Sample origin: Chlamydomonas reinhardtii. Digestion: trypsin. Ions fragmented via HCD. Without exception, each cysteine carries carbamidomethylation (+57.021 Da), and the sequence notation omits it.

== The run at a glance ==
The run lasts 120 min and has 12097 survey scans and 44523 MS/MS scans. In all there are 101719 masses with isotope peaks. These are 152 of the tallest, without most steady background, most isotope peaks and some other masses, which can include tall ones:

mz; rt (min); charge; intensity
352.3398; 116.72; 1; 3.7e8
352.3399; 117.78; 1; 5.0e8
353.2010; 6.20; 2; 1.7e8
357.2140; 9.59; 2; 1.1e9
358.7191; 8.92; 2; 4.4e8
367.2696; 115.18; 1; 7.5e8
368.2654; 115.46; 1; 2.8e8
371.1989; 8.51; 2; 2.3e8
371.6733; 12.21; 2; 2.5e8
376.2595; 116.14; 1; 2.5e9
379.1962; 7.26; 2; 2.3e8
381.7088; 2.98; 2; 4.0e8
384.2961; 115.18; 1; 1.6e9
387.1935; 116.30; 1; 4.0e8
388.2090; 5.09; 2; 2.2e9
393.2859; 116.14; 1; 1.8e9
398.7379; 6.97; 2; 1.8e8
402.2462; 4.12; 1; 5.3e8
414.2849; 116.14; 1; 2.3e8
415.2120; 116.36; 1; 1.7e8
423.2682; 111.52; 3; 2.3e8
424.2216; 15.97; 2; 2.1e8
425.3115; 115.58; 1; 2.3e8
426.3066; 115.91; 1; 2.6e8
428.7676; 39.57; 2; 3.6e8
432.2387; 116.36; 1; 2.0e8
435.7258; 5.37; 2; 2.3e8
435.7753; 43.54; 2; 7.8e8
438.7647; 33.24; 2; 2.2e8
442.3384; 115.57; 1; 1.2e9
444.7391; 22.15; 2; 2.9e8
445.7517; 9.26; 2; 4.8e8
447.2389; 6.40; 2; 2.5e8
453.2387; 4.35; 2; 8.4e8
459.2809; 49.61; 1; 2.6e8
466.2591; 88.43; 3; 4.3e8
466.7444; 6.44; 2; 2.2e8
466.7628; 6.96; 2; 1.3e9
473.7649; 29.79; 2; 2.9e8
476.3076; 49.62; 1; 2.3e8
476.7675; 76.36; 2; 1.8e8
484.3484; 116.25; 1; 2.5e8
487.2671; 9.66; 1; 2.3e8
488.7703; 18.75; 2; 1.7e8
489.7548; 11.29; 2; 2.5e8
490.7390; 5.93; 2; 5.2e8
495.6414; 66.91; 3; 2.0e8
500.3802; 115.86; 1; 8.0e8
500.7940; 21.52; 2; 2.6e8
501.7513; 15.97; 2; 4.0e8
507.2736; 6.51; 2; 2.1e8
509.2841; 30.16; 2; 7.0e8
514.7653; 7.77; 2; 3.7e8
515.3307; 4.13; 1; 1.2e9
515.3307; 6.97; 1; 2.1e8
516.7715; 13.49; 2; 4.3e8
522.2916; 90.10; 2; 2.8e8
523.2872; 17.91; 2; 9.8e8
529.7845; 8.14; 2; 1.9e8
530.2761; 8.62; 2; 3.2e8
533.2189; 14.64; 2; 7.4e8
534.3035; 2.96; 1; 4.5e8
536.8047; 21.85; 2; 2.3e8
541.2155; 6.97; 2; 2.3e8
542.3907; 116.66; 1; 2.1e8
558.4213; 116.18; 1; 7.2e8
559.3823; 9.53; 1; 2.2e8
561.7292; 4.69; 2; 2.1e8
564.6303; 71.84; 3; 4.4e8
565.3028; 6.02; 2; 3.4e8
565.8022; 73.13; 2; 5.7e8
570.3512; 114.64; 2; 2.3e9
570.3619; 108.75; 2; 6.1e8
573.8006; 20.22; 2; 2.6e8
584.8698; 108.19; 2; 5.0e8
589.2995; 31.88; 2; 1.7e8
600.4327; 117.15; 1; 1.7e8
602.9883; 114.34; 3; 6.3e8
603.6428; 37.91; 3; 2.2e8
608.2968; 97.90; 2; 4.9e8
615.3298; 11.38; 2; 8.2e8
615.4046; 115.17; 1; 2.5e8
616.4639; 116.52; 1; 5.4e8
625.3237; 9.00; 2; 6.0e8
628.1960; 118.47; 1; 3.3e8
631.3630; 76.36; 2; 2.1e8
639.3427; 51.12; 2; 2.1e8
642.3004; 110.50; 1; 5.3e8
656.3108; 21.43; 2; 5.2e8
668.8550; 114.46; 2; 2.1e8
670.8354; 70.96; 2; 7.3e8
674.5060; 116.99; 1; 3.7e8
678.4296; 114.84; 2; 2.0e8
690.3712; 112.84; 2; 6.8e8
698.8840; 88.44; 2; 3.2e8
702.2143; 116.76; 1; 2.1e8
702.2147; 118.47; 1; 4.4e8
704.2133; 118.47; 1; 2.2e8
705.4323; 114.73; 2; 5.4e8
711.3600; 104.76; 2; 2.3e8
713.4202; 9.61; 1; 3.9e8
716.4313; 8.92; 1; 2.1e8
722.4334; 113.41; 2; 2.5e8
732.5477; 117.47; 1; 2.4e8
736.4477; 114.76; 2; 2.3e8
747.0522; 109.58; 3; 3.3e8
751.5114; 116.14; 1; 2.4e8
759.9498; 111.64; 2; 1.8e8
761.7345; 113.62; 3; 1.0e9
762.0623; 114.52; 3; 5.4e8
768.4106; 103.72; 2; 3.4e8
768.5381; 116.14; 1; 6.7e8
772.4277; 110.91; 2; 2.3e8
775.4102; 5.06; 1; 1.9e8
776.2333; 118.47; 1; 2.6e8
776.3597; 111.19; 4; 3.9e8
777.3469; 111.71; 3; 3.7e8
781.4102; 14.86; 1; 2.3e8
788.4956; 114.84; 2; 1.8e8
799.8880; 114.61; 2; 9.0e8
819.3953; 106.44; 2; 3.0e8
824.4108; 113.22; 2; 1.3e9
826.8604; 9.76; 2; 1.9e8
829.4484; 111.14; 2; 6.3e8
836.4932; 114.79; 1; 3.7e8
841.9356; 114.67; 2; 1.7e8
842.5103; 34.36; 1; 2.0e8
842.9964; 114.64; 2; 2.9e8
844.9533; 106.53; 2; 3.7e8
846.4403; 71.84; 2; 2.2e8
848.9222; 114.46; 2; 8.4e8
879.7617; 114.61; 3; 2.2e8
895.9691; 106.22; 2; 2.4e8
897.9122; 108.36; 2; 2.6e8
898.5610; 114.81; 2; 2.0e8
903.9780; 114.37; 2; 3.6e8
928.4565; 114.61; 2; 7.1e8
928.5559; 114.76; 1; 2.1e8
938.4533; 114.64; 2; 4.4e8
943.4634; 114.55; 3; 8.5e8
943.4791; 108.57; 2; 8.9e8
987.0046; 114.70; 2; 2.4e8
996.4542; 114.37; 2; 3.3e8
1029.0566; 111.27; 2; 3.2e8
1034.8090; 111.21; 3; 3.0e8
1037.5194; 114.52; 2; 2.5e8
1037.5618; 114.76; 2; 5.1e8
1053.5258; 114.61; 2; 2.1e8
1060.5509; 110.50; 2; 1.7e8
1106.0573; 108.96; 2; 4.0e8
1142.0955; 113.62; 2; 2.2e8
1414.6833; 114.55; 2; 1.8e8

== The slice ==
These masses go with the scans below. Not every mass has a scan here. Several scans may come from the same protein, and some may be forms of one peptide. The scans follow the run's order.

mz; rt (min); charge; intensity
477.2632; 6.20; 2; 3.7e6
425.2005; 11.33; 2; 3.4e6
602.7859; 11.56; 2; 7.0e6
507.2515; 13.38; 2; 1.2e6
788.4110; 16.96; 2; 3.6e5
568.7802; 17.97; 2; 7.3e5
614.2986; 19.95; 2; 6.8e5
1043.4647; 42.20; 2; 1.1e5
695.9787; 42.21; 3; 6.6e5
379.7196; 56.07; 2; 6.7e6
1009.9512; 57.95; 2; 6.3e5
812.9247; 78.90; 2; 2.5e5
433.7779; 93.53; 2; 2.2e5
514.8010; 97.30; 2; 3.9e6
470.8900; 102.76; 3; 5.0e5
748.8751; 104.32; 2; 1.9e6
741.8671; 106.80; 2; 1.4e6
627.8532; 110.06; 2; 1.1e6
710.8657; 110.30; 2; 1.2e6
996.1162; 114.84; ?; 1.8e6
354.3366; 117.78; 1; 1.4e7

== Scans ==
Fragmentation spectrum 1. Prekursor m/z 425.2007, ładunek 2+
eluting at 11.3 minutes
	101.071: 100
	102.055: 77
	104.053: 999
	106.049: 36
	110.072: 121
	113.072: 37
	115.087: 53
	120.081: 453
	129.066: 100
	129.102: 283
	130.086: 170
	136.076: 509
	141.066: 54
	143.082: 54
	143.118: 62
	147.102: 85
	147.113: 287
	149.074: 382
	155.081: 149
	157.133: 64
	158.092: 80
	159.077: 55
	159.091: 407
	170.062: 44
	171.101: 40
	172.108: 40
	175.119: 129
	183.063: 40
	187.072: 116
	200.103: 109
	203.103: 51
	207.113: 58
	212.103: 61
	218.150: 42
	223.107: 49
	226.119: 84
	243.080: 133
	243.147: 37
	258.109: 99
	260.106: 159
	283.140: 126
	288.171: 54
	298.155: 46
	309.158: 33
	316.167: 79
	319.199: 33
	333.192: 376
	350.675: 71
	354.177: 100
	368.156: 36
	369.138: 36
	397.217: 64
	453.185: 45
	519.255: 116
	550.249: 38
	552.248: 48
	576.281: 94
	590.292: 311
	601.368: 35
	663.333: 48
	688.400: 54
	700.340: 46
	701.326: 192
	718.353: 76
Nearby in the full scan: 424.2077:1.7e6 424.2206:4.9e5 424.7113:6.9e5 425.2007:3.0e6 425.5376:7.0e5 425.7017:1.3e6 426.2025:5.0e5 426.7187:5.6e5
Annotation:
immonium M	104.053
immonium W	159.091
y2	333.192
y5	590.292
y1	147.113
y1-18	129.102
y6-17	701.326
y1-17	130.086
b2	260.106
b2-17	243.080
y4	519.255
internal GE	187.072
internal QA	200.103
immonium Q	101.071
internal AG	129.066
internal AGE	258.109
y2-17	316.167
immonium E	102.055
y6	718.353
y6-18(2+)	350.675
internal GE-28	159.077
y6-18	700.340
internal QA-28	172.108
Likeliest peptide: MQAGEWK
ID confidence: 0.99
Protein: Rieske domain-containing protein (CHLRE_04g219450v5, A0A2K3DU59)

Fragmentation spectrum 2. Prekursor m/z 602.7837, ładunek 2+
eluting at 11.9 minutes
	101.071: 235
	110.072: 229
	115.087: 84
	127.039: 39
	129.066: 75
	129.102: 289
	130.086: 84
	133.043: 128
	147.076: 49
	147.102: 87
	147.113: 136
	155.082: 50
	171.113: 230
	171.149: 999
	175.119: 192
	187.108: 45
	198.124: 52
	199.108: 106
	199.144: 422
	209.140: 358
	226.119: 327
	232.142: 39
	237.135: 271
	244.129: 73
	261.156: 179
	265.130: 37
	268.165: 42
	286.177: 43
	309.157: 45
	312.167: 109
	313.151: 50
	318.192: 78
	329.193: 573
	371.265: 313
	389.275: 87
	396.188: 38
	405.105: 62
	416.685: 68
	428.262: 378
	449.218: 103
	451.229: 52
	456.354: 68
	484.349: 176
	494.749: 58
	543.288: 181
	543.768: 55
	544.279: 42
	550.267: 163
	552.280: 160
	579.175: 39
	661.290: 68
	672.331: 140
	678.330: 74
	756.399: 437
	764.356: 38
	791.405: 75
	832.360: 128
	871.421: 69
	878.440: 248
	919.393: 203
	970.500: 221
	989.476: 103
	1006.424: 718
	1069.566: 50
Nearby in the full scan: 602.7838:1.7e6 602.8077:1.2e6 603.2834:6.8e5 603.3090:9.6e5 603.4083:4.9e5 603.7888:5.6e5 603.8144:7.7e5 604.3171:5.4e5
Annotation:
a2	171.149
y9	1006.424
y3	329.193
b2	199.144
y4	428.262
y8	919.393
y1	175.119
y5	543.288
y6	672.331
immonium C(cam)	133.043
y7	832.360
y3-17	312.167
y7(2+)	416.685
internal CED	405.105
internal PG	155.082
internal VS	187.108
b3	286.177
b3-18	268.165
y2	232.142
Likeliest peptide: VVSSCEDVPGR
ID confidence: 0.99
Protein: Inner-arm dynein f/I1 light chain (MOT7, A0A2K3E783)
Looks chimeric with: TPQSLQTGMNK (2+, m/z 602.81): y1 147.113, b2 199.108, y2 261.156, y4 449.218, y5 550.267, y7 791.405, y8 878.440

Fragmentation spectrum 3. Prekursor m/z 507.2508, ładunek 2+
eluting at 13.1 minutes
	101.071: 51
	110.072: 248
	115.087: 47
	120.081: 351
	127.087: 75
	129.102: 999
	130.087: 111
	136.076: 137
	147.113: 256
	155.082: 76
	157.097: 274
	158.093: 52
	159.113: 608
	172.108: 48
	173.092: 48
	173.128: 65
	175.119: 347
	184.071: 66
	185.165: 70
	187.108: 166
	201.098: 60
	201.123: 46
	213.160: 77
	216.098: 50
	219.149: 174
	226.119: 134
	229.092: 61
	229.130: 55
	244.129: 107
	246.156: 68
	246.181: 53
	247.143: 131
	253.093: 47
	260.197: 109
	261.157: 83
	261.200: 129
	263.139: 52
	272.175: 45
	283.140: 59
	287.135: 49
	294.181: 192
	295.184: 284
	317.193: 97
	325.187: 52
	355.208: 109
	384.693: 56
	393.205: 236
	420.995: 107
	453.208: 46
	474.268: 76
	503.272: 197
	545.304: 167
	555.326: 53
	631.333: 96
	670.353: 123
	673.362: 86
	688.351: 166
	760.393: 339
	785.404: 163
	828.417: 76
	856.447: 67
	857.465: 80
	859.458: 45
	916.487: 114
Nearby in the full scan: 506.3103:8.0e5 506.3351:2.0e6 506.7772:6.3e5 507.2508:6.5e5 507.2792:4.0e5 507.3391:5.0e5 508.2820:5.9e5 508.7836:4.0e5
Annotation:
y1	175.119
y7(2+)	393.205
y4	503.272
y6	688.351
y7	785.404
y3	317.193
y5	631.333
y2	246.156
b4	229.092
a4	201.098
y7-17(2+)	384.693
y2-17	229.130
y1-17	158.093
immonium Q	101.071
Likeliest peptide: GGGGPGQWAAR
ID confidence: 0.99
Protein: Polycystin cation channel PKD1/PKD2 domain-containing protein (CHLRE_12g539650v5, A0A2K3D706)
Looks chimeric with: GVSVDSLHAK (2+, m/z 506.78): y1 147.113, b2 157.097, b3 244.129, y3 355.208, y5 555.326, y6 670.353, y8 856.447

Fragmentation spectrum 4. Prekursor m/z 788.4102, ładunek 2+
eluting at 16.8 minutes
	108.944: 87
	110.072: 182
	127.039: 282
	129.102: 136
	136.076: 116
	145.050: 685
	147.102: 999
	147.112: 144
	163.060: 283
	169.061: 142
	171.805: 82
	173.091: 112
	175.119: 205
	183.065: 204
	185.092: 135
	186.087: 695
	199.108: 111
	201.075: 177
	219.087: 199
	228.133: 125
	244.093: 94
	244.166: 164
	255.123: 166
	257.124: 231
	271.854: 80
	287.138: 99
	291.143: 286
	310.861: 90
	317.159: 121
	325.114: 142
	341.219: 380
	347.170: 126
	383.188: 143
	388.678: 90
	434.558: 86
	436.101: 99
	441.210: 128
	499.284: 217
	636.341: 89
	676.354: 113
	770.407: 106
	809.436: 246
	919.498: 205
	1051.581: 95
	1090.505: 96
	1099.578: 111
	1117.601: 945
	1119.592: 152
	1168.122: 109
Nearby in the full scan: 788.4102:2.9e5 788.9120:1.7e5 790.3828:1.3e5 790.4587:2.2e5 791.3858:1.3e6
Annotation:
y11	1117.601
b2	186.087
b3	257.124
y5	499.284
y9	919.498
immonium H	110.072
y2	244.166
y1	147.112
b2-17	169.061
y1-18	129.102
b5-18	441.210
y11-18	1099.578
y6	636.341
Likeliest peptide: GQATTPTPSVHGPTPK
ID confidence: 0.98
Protein: Rieske domain-containing protein (CHLRE_04g219450v5, A0A2K3DU59)

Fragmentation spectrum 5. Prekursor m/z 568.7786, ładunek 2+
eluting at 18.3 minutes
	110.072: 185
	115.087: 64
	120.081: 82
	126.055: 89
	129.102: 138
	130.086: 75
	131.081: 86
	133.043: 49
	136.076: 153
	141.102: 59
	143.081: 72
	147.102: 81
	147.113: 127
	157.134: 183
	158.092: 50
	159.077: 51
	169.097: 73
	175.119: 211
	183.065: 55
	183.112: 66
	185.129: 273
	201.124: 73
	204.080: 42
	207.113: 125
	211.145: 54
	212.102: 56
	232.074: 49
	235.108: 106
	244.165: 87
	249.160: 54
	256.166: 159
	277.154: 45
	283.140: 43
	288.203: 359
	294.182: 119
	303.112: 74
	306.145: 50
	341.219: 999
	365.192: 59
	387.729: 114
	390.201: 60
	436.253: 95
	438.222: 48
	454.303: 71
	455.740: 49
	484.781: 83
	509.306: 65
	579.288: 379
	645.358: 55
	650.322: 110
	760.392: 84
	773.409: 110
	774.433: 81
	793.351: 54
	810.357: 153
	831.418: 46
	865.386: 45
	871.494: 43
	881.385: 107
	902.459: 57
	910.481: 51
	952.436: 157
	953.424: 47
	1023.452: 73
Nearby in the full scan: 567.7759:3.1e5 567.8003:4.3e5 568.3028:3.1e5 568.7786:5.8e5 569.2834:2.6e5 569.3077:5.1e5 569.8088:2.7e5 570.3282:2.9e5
Annotation:
y5	579.288
b2	185.129
y1	175.119
a2	157.134
b3	256.166
y9	952.436
immonium Y	136.076
y7	810.357
y6	650.322
y8	881.385
internal AAC	303.112
y10	1023.452
y1-17	158.092
immonium C(cam)	133.043
Likeliest peptide: LAAACAPGYSR
ID confidence: 0.99
Protein: Polycystin cation channel PKD1/PKD2 domain-containing protein (CHLRE_12g539650v5, A0A2K3D706)

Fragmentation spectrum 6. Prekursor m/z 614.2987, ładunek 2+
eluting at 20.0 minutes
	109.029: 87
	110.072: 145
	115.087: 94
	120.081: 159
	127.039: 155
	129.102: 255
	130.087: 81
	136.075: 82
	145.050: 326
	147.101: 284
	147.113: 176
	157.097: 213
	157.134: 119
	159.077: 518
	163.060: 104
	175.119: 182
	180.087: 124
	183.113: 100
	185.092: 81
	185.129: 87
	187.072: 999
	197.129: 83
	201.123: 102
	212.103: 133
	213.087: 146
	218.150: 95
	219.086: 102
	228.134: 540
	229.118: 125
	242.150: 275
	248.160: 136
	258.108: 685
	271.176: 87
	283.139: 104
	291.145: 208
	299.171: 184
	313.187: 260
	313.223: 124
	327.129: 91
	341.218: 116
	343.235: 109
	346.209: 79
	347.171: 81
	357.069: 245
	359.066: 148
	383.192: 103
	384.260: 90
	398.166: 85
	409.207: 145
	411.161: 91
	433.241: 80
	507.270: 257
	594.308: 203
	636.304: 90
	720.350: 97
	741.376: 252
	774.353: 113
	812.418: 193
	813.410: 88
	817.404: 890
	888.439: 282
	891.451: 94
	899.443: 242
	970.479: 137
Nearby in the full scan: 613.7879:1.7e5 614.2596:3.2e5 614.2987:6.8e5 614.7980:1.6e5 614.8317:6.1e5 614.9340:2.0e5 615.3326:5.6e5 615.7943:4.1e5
Annotation:
b2	187.072
b3	258.108
a2	159.077
y5	507.270
y1-18	129.102
y7	741.376
y9	899.443
y6	594.308
y8	812.418
y1	147.113
immonium F	120.081
y10	970.479
y2-17	201.123
y2	218.150
b5-18	398.166
y1-17	130.087
Likeliest peptide: DAAASAFSTTSAK
ID confidence: 0.99
Protein: Polycystin cation channel PKD1/PKD2 domain-containing protein (CHLRE_12g539650v5, A0A2K3D706)
Looks chimeric with: VGALAPSEASAGAK (2+, m/z 614.83): b2 157.097, b3 228.134, b4 341.218, y4 346.209, y5 433.241, y8 720.350, y9 817.404, y10 888.439

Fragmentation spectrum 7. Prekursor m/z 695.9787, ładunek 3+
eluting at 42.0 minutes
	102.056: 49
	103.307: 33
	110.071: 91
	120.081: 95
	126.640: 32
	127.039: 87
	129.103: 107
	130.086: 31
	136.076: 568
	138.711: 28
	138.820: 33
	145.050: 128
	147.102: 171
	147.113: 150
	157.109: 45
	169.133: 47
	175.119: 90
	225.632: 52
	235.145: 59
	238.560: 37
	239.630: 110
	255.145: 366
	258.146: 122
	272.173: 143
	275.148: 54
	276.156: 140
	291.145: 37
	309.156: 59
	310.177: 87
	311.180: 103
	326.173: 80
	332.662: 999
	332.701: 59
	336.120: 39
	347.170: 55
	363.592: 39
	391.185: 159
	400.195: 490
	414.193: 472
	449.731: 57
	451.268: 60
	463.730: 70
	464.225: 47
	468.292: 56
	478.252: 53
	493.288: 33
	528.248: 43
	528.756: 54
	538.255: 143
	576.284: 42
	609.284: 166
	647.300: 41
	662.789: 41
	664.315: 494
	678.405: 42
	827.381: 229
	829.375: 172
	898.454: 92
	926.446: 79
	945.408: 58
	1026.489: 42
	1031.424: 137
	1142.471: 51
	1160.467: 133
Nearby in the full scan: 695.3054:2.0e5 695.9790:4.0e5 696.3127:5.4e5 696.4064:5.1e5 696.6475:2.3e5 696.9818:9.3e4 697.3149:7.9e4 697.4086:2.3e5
Annotation:
b6(2+)	332.662
immonium Y	136.076
b6	664.315
b7(2+)	414.193
b7	827.381
y7	829.375
y5	609.284
y3	391.185
y1	147.113
y4	538.255
y2	276.156
y9	1031.424
y10	1160.467
y2-18	258.146
b4(2+)	239.630
y1-18	129.103
immonium F	120.081
a8	898.454
immonium H	110.071
b8	926.446
b8(2+)	463.730
b5(2+)	275.148
b4	478.252
y10-18	1142.471
immonium E	102.056
b9(2+)	528.248
internal DGY	336.120
y1-17	130.086
Likeliest peptide: RPSHADYVESDGYAFDEK
ID confidence: 0.99
Protein: Rieske domain-containing protein (CHLRE_04g219450v5, A0A2K3DU59)

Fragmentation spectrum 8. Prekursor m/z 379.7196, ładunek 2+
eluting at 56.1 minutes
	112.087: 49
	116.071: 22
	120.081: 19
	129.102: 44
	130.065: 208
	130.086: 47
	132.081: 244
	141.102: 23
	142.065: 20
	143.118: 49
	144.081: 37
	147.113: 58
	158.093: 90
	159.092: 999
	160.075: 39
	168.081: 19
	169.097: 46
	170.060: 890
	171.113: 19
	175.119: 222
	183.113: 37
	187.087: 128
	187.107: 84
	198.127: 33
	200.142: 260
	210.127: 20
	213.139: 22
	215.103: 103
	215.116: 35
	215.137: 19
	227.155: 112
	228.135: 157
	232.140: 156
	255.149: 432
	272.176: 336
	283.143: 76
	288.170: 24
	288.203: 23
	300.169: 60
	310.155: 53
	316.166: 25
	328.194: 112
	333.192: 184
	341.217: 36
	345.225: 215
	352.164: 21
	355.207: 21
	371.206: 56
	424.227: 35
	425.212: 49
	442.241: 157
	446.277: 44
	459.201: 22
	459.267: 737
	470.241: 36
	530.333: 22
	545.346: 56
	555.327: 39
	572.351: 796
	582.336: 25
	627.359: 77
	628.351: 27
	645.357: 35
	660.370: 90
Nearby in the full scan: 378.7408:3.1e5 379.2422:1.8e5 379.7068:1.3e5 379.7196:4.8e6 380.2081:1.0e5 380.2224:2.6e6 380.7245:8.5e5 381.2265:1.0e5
Annotation:
immonium W	159.092
y6	572.351
y5	459.267
a2	272.176
y1	175.119
y3	345.225
internal LGG	228.135
y5-17	442.241
y1-17	158.093
b2	300.169
parent-17(2+)	371.206
immonium R-17	112.087
internal LG-28	143.118
y6-17	555.327
internal LG	171.113
Likeliest peptide: WLGGAVR
ID confidence: 0.90
Protein: Polycystin cation channel PKD1/PKD2 domain-containing protein (CHLRE_12g539650v5, A0A2K3D706)

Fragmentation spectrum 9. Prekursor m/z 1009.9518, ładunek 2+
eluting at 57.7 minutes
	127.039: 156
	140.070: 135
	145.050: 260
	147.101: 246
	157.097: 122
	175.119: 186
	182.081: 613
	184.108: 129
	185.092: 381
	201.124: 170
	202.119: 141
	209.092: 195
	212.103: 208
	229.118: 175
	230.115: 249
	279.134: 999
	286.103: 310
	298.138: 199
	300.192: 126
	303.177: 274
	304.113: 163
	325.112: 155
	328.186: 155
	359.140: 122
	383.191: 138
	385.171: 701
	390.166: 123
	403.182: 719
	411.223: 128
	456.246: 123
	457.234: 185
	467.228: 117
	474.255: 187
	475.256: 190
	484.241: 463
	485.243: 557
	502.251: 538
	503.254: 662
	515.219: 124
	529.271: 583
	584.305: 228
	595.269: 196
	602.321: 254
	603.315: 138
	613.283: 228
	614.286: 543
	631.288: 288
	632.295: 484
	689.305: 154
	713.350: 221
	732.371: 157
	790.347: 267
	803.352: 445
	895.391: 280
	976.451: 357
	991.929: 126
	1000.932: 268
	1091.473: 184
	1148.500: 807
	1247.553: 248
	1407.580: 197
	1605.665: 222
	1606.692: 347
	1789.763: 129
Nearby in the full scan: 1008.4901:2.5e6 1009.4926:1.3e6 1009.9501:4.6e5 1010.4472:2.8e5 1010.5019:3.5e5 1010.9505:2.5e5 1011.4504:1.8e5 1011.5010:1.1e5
Annotation:
y11	1148.500
internal DSVT	403.182
y5	529.271
y15(2+)	803.352
y9	976.451
y17(2+)	895.391
y3	303.177
parent-18(2+)	1000.932
y7	790.347
b2	230.115
y12	1247.553
b2-18	212.103
y13	1407.580
b6-17	595.269
y1	175.119
y10	1091.473
y6	689.305
a2	202.119
internal TPSP	383.191
y17	1789.763
Likeliest peptide: QTPSPTCVGDSVTCPEGAR
ID confidence: 0.99
Protein: Rieske domain-containing protein (CHLRE_04g219450v5, A0A2K3DU59)

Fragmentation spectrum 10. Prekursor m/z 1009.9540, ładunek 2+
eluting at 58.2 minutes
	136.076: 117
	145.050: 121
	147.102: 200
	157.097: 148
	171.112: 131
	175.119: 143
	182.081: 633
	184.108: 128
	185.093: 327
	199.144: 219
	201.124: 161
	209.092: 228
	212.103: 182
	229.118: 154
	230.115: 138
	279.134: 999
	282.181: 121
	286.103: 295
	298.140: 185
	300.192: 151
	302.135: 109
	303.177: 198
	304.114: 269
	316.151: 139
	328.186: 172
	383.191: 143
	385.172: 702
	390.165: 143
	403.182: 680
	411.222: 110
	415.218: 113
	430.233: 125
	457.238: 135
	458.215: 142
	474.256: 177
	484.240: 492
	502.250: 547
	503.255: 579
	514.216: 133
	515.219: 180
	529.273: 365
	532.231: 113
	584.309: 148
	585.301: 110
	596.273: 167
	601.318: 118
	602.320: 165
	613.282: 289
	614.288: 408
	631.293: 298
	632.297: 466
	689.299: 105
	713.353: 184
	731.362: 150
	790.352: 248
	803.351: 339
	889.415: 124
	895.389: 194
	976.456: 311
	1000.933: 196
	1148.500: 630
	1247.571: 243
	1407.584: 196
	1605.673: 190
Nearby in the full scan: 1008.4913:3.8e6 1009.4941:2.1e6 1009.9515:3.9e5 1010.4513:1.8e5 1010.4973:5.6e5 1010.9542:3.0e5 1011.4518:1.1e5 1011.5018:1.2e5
The same precursor as scan 9. The peaks in common include scan 9's y6, y7, y9, y11, y12, y13, y15(2+) and y17(2+).
Annotation:
internal DSVT	403.182
y11	1148.500
y5	529.273
y15(2+)	803.351
y9	976.456
y7	790.352
y12	1247.571
y3	303.177
y13	1407.584
parent-18(2+)	1000.933
y17(2+)	895.389
y15	1605.673
b2-18	212.103
internal TPSP	383.191
y1	175.119
b2	230.115
y8	889.415
internal DSV	302.135
y6	689.299
Likeliest peptide: QTPSPTCVGDSVTCPEGAR
ID confidence: 0.99
Protein: Rieske domain-containing protein (CHLRE_04g219450v5, A0A2K3DU59)

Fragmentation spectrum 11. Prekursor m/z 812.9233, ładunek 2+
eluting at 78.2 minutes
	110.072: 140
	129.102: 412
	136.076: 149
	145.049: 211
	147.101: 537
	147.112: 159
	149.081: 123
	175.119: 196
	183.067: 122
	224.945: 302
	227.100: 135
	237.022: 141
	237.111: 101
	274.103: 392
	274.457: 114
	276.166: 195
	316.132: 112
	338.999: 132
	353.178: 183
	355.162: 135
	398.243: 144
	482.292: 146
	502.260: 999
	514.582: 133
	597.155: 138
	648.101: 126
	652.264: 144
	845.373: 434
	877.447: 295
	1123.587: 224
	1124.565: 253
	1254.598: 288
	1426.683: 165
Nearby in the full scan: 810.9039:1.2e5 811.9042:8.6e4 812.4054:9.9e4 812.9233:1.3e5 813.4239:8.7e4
Annotation:
y4	502.260
y7	845.373
y11-17	1254.598
y10-18	1124.565
b11	1123.587
y1	175.119
y2	276.166
internal AGPE	355.162
Likeliest peptide: KAGPELLAPMDPETR
ID confidence: 0.90
Protein: Inner-arm dynein f/I1 light chain (MOT7, A0A2K3E783)

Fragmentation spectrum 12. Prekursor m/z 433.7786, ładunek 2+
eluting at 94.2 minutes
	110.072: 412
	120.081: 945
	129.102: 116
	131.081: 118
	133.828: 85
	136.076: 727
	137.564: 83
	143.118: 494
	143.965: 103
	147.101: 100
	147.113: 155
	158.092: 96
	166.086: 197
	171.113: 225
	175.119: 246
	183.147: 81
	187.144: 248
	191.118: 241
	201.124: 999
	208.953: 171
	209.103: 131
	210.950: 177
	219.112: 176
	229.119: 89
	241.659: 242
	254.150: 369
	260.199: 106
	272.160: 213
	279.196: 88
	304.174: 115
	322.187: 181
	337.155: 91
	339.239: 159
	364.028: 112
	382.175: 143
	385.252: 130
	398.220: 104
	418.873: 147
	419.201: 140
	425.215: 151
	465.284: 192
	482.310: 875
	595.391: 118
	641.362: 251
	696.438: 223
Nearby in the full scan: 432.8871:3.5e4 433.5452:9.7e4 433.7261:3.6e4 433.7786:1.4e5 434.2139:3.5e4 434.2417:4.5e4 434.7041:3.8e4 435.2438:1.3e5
Annotation:
y4	482.310
a2	143.118
b3-18	254.150
y1	175.119
y4(2+)	241.659
b2	171.113
y6	696.438
b3	272.160
y4-17	465.284
b4	385.252
y5	595.391
y1-17	158.092
Likeliest peptide: GLTLPPLR
ID confidence: 0.95
Protein: Polycystin cation channel PKD1/PKD2 domain-containing protein (CHLRE_12g539650v5, A0A2K3D706)

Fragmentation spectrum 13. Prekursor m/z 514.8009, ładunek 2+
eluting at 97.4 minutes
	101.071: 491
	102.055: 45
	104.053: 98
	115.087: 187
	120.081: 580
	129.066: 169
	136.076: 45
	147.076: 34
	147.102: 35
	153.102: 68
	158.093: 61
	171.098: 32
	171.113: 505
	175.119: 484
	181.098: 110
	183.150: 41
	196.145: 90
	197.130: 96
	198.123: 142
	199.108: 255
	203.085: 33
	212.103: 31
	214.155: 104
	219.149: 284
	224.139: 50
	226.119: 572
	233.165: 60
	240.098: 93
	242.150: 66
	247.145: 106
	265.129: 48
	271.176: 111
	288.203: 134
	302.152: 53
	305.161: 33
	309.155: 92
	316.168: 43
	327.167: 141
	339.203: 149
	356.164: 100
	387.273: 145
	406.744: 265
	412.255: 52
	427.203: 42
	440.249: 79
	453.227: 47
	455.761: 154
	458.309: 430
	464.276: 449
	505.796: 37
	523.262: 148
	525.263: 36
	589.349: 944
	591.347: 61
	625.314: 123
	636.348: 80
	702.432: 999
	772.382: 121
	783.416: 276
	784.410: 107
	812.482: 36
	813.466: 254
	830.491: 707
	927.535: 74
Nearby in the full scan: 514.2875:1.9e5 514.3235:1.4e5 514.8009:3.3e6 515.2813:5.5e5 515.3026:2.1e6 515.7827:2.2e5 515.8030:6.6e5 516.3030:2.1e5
Annotation:
y6	702.432
y5	589.349
y7	830.491
internal PQ	226.119
a2	171.113
immonium Q	101.071
y1	175.119
y8(2+)	464.276
y4	458.309
b2	199.108
y7-17	813.466
y8-17(2+)	455.761
internal PQL	339.203
y3	387.273
internal PQ-28	198.123
b3	327.167
y2	288.203
y2-17	271.176
b2-18	181.098
internal QL-28	214.155
immonium M	104.053
b3-18	309.155
b4	440.249
internal QL	242.150
y1-17	158.093
internal MAV	302.152
a4	412.255
internal LMA	316.168
parent-18(2+)	505.796
internal MA	203.085
Likeliest peptide: TPQLMAVLR
ID confidence: 0.99
Protein: Inner-arm dynein f/I1 light chain (MOT7, A0A2K3E783)

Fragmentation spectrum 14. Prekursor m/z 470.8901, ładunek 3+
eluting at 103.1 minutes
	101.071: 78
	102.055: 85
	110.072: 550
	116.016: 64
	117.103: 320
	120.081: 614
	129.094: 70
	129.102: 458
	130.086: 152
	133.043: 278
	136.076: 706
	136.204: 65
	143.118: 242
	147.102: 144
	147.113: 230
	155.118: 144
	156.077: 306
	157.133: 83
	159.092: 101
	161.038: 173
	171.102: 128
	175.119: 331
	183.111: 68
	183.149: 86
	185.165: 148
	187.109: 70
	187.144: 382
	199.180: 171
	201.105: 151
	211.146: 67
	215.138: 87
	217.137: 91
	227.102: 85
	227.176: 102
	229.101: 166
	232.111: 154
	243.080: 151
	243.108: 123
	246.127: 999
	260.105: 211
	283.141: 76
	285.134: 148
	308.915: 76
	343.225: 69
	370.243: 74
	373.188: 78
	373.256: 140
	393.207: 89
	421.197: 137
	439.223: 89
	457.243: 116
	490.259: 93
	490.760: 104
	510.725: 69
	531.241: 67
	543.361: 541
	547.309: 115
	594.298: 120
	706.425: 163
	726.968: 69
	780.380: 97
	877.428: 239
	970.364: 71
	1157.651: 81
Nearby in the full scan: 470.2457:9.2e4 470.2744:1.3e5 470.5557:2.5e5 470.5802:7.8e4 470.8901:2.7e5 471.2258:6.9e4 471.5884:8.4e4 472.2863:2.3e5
Annotation:
a2	246.127
immonium Y	136.076
immonium F	120.081
immonium H	110.072
y1-18	129.102
a1	133.043
y6	877.428
y1	147.113
y1-17	130.086
internal PWH	421.197
y4	594.298
y3	457.243
immonium W	159.092
y5	780.380
y6(2+)	439.223
b3	373.188
y7-17(2+)	510.725
Likeliest peptide: CIVCPWHFYK at M+1
ID confidence: 0.90
Protein: Rieske domain-containing protein (CHLRE_04g219450v5, A0A2K3DU59)

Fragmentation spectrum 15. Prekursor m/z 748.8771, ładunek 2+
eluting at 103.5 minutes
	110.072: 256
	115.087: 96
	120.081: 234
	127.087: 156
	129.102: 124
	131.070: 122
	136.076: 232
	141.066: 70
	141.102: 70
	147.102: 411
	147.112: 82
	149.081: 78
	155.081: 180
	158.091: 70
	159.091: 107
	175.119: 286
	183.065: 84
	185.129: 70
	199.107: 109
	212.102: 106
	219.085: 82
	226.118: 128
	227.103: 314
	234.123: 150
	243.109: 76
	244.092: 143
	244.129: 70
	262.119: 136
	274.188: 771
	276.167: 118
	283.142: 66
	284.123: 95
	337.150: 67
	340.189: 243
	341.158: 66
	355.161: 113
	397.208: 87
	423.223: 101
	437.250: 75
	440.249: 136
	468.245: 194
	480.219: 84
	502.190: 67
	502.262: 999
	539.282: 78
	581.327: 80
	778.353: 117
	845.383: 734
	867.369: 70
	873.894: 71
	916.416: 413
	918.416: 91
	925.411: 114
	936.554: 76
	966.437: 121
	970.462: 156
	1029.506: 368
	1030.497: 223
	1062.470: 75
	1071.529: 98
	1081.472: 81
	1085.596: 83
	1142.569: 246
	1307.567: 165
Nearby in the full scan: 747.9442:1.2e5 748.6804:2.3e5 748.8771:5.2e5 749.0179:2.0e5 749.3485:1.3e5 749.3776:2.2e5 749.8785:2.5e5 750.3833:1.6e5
Compared with scan 11, this peptide measures about 128.09 Da lighter. The peaks in common include scan 11's y1, y2, y4 and y7.
Annotation:
y4	502.262
y7	845.383
y8	916.416
y9	1029.506
y1	175.119
internal PEL	340.189
b5	468.245
a5	440.249
b3	226.118
y2	276.167
b4	355.161
internal GPE	284.123
internal GPEL	397.208
b6	581.327
y1-17	158.091
b4-18	337.150
Likeliest peptide: AGPELLAPMDPETR
ID confidence: 0.99
Protein: Inner-arm dynein f/I1 light chain (MOT7, A0A2K3E783)

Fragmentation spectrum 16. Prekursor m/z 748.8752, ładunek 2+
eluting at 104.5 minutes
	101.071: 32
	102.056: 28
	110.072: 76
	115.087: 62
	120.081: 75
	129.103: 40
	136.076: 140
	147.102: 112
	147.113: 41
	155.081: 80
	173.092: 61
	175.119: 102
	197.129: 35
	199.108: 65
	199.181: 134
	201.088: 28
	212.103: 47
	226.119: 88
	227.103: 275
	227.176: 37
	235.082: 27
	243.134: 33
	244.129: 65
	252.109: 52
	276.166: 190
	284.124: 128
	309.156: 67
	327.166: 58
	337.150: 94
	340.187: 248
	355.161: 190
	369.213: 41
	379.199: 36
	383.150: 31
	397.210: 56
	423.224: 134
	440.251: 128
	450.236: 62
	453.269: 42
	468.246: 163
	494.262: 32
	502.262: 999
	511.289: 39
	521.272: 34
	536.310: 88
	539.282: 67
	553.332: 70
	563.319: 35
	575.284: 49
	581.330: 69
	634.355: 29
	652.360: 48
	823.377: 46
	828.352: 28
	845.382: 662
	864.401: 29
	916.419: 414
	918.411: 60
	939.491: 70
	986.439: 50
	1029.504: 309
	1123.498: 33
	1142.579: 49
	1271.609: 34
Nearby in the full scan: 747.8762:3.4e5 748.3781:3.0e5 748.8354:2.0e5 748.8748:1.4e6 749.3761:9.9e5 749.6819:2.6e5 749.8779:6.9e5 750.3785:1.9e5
Same precursor as scan 15. Recurring here: that scan's b5, b6, y1, y2, y4, y7, y8 and y9.
Annotation:
y4	502.262
y7	845.382
y8	916.419
y9	1029.504
internal PE	227.103
internal PEL	340.187
b4	355.161
y2	276.166
b5	468.246
internal LL-28	199.181
internal GPE	284.124
a5	440.251
y1	175.119
b4-18	337.150
b3	226.119
internal GP	155.081
a6	553.332
b6	581.330
internal PE-28	199.108
b5-18	450.236
a4	327.166
internal GPEL	397.210
y10	1142.579
b7	652.360
internal PELL	453.269
internal LL	227.176
b6-18	563.319
internal EL	243.134
a2	101.071
b7-18	634.355
y7-17	828.352
immonium E	102.056
Likeliest peptide: AGPELLAPMDPETR
ID confidence: 0.99
Protein: Inner-arm dynein f/I1 light chain (MOT7, A0A2K3E783)

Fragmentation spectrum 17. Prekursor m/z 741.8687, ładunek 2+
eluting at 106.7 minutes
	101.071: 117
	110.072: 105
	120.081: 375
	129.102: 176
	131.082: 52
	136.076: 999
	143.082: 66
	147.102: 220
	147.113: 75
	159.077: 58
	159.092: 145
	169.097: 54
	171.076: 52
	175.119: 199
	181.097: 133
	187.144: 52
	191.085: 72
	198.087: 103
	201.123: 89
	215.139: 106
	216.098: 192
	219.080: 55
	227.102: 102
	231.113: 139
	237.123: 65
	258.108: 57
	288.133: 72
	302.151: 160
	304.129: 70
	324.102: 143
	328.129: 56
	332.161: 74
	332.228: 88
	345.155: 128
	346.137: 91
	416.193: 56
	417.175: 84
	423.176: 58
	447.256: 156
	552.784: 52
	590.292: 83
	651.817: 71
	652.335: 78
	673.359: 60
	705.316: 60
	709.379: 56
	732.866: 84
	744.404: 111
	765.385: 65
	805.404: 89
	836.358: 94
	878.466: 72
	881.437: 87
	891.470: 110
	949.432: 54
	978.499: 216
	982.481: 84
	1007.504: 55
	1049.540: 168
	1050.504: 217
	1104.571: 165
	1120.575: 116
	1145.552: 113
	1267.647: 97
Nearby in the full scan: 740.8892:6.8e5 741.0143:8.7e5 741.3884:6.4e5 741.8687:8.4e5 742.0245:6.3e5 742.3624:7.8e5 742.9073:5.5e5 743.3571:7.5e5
Annotation:
immonium F	120.081
y9	978.499
y1	175.119
b2	216.098
y10	1049.540
b3-18	345.155
a1	101.071
y11	1120.575
y7	744.404
y8	891.470
b2-18	198.087
y12	1267.647
b3-17	346.137
parent-18(2+)	732.866
b4-17	417.175
y6	673.359
b4-18	416.193
Likeliest peptide: QSFAASFANAEALR
ID confidence: 0.99
Protein: Polycystin cation channel PKD1/PKD2 domain-containing protein (CHLRE_12g539650v5, A0A2K3D706)

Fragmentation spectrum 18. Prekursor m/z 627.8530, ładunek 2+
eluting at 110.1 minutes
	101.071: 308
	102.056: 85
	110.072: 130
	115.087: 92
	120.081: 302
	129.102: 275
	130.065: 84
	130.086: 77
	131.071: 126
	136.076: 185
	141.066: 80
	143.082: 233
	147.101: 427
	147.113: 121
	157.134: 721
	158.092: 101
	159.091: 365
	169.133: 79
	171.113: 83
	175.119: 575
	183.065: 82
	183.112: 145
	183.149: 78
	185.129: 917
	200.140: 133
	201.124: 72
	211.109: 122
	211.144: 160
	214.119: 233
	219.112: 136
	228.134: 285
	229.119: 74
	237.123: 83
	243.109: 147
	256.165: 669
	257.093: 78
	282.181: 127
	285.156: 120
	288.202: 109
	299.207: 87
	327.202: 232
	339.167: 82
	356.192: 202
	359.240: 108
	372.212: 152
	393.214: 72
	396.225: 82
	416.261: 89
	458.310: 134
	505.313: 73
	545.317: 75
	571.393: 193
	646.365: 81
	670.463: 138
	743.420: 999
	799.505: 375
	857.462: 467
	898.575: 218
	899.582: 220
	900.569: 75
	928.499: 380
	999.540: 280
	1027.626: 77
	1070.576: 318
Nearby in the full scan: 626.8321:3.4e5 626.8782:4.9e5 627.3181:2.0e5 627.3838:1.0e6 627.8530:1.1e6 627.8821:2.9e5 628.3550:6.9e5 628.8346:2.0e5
Annotation:
y6	743.420
b2	185.129
a2	157.134
b3	256.165
y1	175.119
y7	857.462
y8	928.499
immonium W	159.091
y10	1070.576
y9	999.540
internal AAA	214.119
internal AA	143.082
b4	327.202
y6(2+)	372.212
y2	288.202
y1-17	158.092
internal AA-28	115.087
a4	299.207
y5	646.365
y4	545.317
Likeliest peptide: ALAAANPTAWLR
ID confidence: 0.99
Protein: Polycystin cation channel PKD1/PKD2 domain-containing protein (CHLRE_12g539650v5, A0A2K3D706)
Looks chimeric with: LNQVEVIVALR (2+, m/z 627.38): b2 228.134, b3 356.192, y3 359.240, y4 458.310, y5 571.393, y6 670.463, y7 799.505, y8 898.575

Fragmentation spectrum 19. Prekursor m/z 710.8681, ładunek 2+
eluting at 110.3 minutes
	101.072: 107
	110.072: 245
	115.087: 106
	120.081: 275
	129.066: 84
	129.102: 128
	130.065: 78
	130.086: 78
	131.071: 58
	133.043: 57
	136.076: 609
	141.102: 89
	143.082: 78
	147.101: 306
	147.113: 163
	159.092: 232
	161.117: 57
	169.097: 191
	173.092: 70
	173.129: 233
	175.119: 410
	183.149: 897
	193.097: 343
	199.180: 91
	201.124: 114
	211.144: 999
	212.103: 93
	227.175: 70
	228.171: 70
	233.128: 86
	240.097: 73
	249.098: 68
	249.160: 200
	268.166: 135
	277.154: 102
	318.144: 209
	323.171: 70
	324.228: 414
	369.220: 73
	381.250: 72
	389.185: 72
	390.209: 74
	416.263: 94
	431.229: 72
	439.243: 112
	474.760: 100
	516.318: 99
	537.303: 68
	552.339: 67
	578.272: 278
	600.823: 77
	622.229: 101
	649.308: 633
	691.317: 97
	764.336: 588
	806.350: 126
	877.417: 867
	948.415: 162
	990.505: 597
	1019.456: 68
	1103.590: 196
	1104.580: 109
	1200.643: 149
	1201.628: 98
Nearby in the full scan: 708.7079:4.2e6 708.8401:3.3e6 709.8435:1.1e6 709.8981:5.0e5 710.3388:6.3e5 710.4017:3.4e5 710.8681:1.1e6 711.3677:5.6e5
Annotation:
internal PL	211.144
internal PL-28	183.149
y8	877.417
y6	649.308
immonium Y	136.076
y9	990.505
y7	764.336
internal PLL	324.228
y1	175.119
a2	193.097
y5	578.272
b3	318.144
y10	1103.590
y11	1200.643
immonium Q	101.072
internal LL-28	199.180
internal AG	129.066
y11(2+)	600.823
y3	390.209
b4	431.229
internal LL	227.175
internal PLLLD	552.339
Likeliest peptide: GYPLLLDAGMSQR
ID confidence: 0.99
Protein: Polycystin cation channel PKD1/PKD2 domain-containing protein (CHLRE_12g539650v5, A0A2K3D706)

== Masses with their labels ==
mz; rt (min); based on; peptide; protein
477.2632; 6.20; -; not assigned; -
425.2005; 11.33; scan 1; MQAGEWK; Rieske domain-containing protein (A0A2K3DU59)
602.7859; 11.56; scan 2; VVSSCEDVPGR; MOT7
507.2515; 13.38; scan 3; GGGGPGQWAAR; Polycystin cation channel PKD1/PKD2 domain-containing protein (A0A2K3D706)
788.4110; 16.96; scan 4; GQATTPTPSVHGPTPK; Rieske domain-containing protein (A0A2K3DU59)
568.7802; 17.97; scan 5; LAAACAPGYSR; Polycystin cation channel PKD1/PKD2 domain-containing protein (A0A2K3D706)
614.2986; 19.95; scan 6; DAAASAFSTTSAK; Polycystin cation channel PKD1/PKD2 domain-containing protein (A0A2K3D706)
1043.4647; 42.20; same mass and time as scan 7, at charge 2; RPSHADYVESDGYAFDEK; Rieske domain-containing protein (A0A2K3DU59)
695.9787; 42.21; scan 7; RPSHADYVESDGYAFDEK; Rieske domain-containing protein (A0A2K3DU59)
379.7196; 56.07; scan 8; WLGGAVR; Polycystin cation channel PKD1/PKD2 domain-containing protein (A0A2K3D706)
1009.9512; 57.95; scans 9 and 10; QTPSPTCVGDSVTCPEGAR; Rieske domain-containing protein (A0A2K3DU59)
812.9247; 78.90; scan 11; KAGPELLAPMDPETR; MOT7
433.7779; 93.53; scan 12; GLTLPPLR; Polycystin cation channel PKD1/PKD2 domain-containing protein (A0A2K3D706)
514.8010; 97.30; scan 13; TPQLMAVLR; MOT7
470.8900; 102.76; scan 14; CIVCPWHFYK at M+1; Rieske domain-containing protein (A0A2K3DU59)
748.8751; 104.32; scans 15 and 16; AGPELLAPMDPETR; MOT7
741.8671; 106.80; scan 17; QSFAASFANAEALR; Polycystin cation channel PKD1/PKD2 domain-containing protein (A0A2K3D706)
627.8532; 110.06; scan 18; ALAAANPTAWLR; Polycystin cation channel PKD1/PKD2 domain-containing protein (A0A2K3D706)
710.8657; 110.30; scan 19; GYPLLLDAGMSQR; Polycystin cation channel PKD1/PKD2 domain-containing protein (A0A2K3D706)
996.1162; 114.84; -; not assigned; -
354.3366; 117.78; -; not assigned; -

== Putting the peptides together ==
- Scans 1, 4, 7, 9, 10 and 14: 5 peptides of Rieske domain-containing protein (CHLRE_04g219450v5, A0A2K3DU59). These scans cover residues 18-33, 56-74, 120-129, 149-155 and 183-200 of its 239 residues.
- Scans 2, 11, 13, 15 and 16: 4 peptides of Inner-arm dynein f/I1 light chain (MOT7, A0A2K3E783). These scans cover residues 90-98, 114-124 and 164-178 of its 238 residues.
- Scans 3, 5, 6, 8, 12, 17, 18 and 19: 8 peptides of Polycystin cation channel PKD1/PKD2 domain-containing protein (CHLRE_12g539650v5, A0A2K3D706). These scans cover residues 1666-1678, 1861-1867, 1964-1974, 2071-2083, 2895-2905, 2908-2921, 3021-3032 and 3295-3302 of its 4828 residues.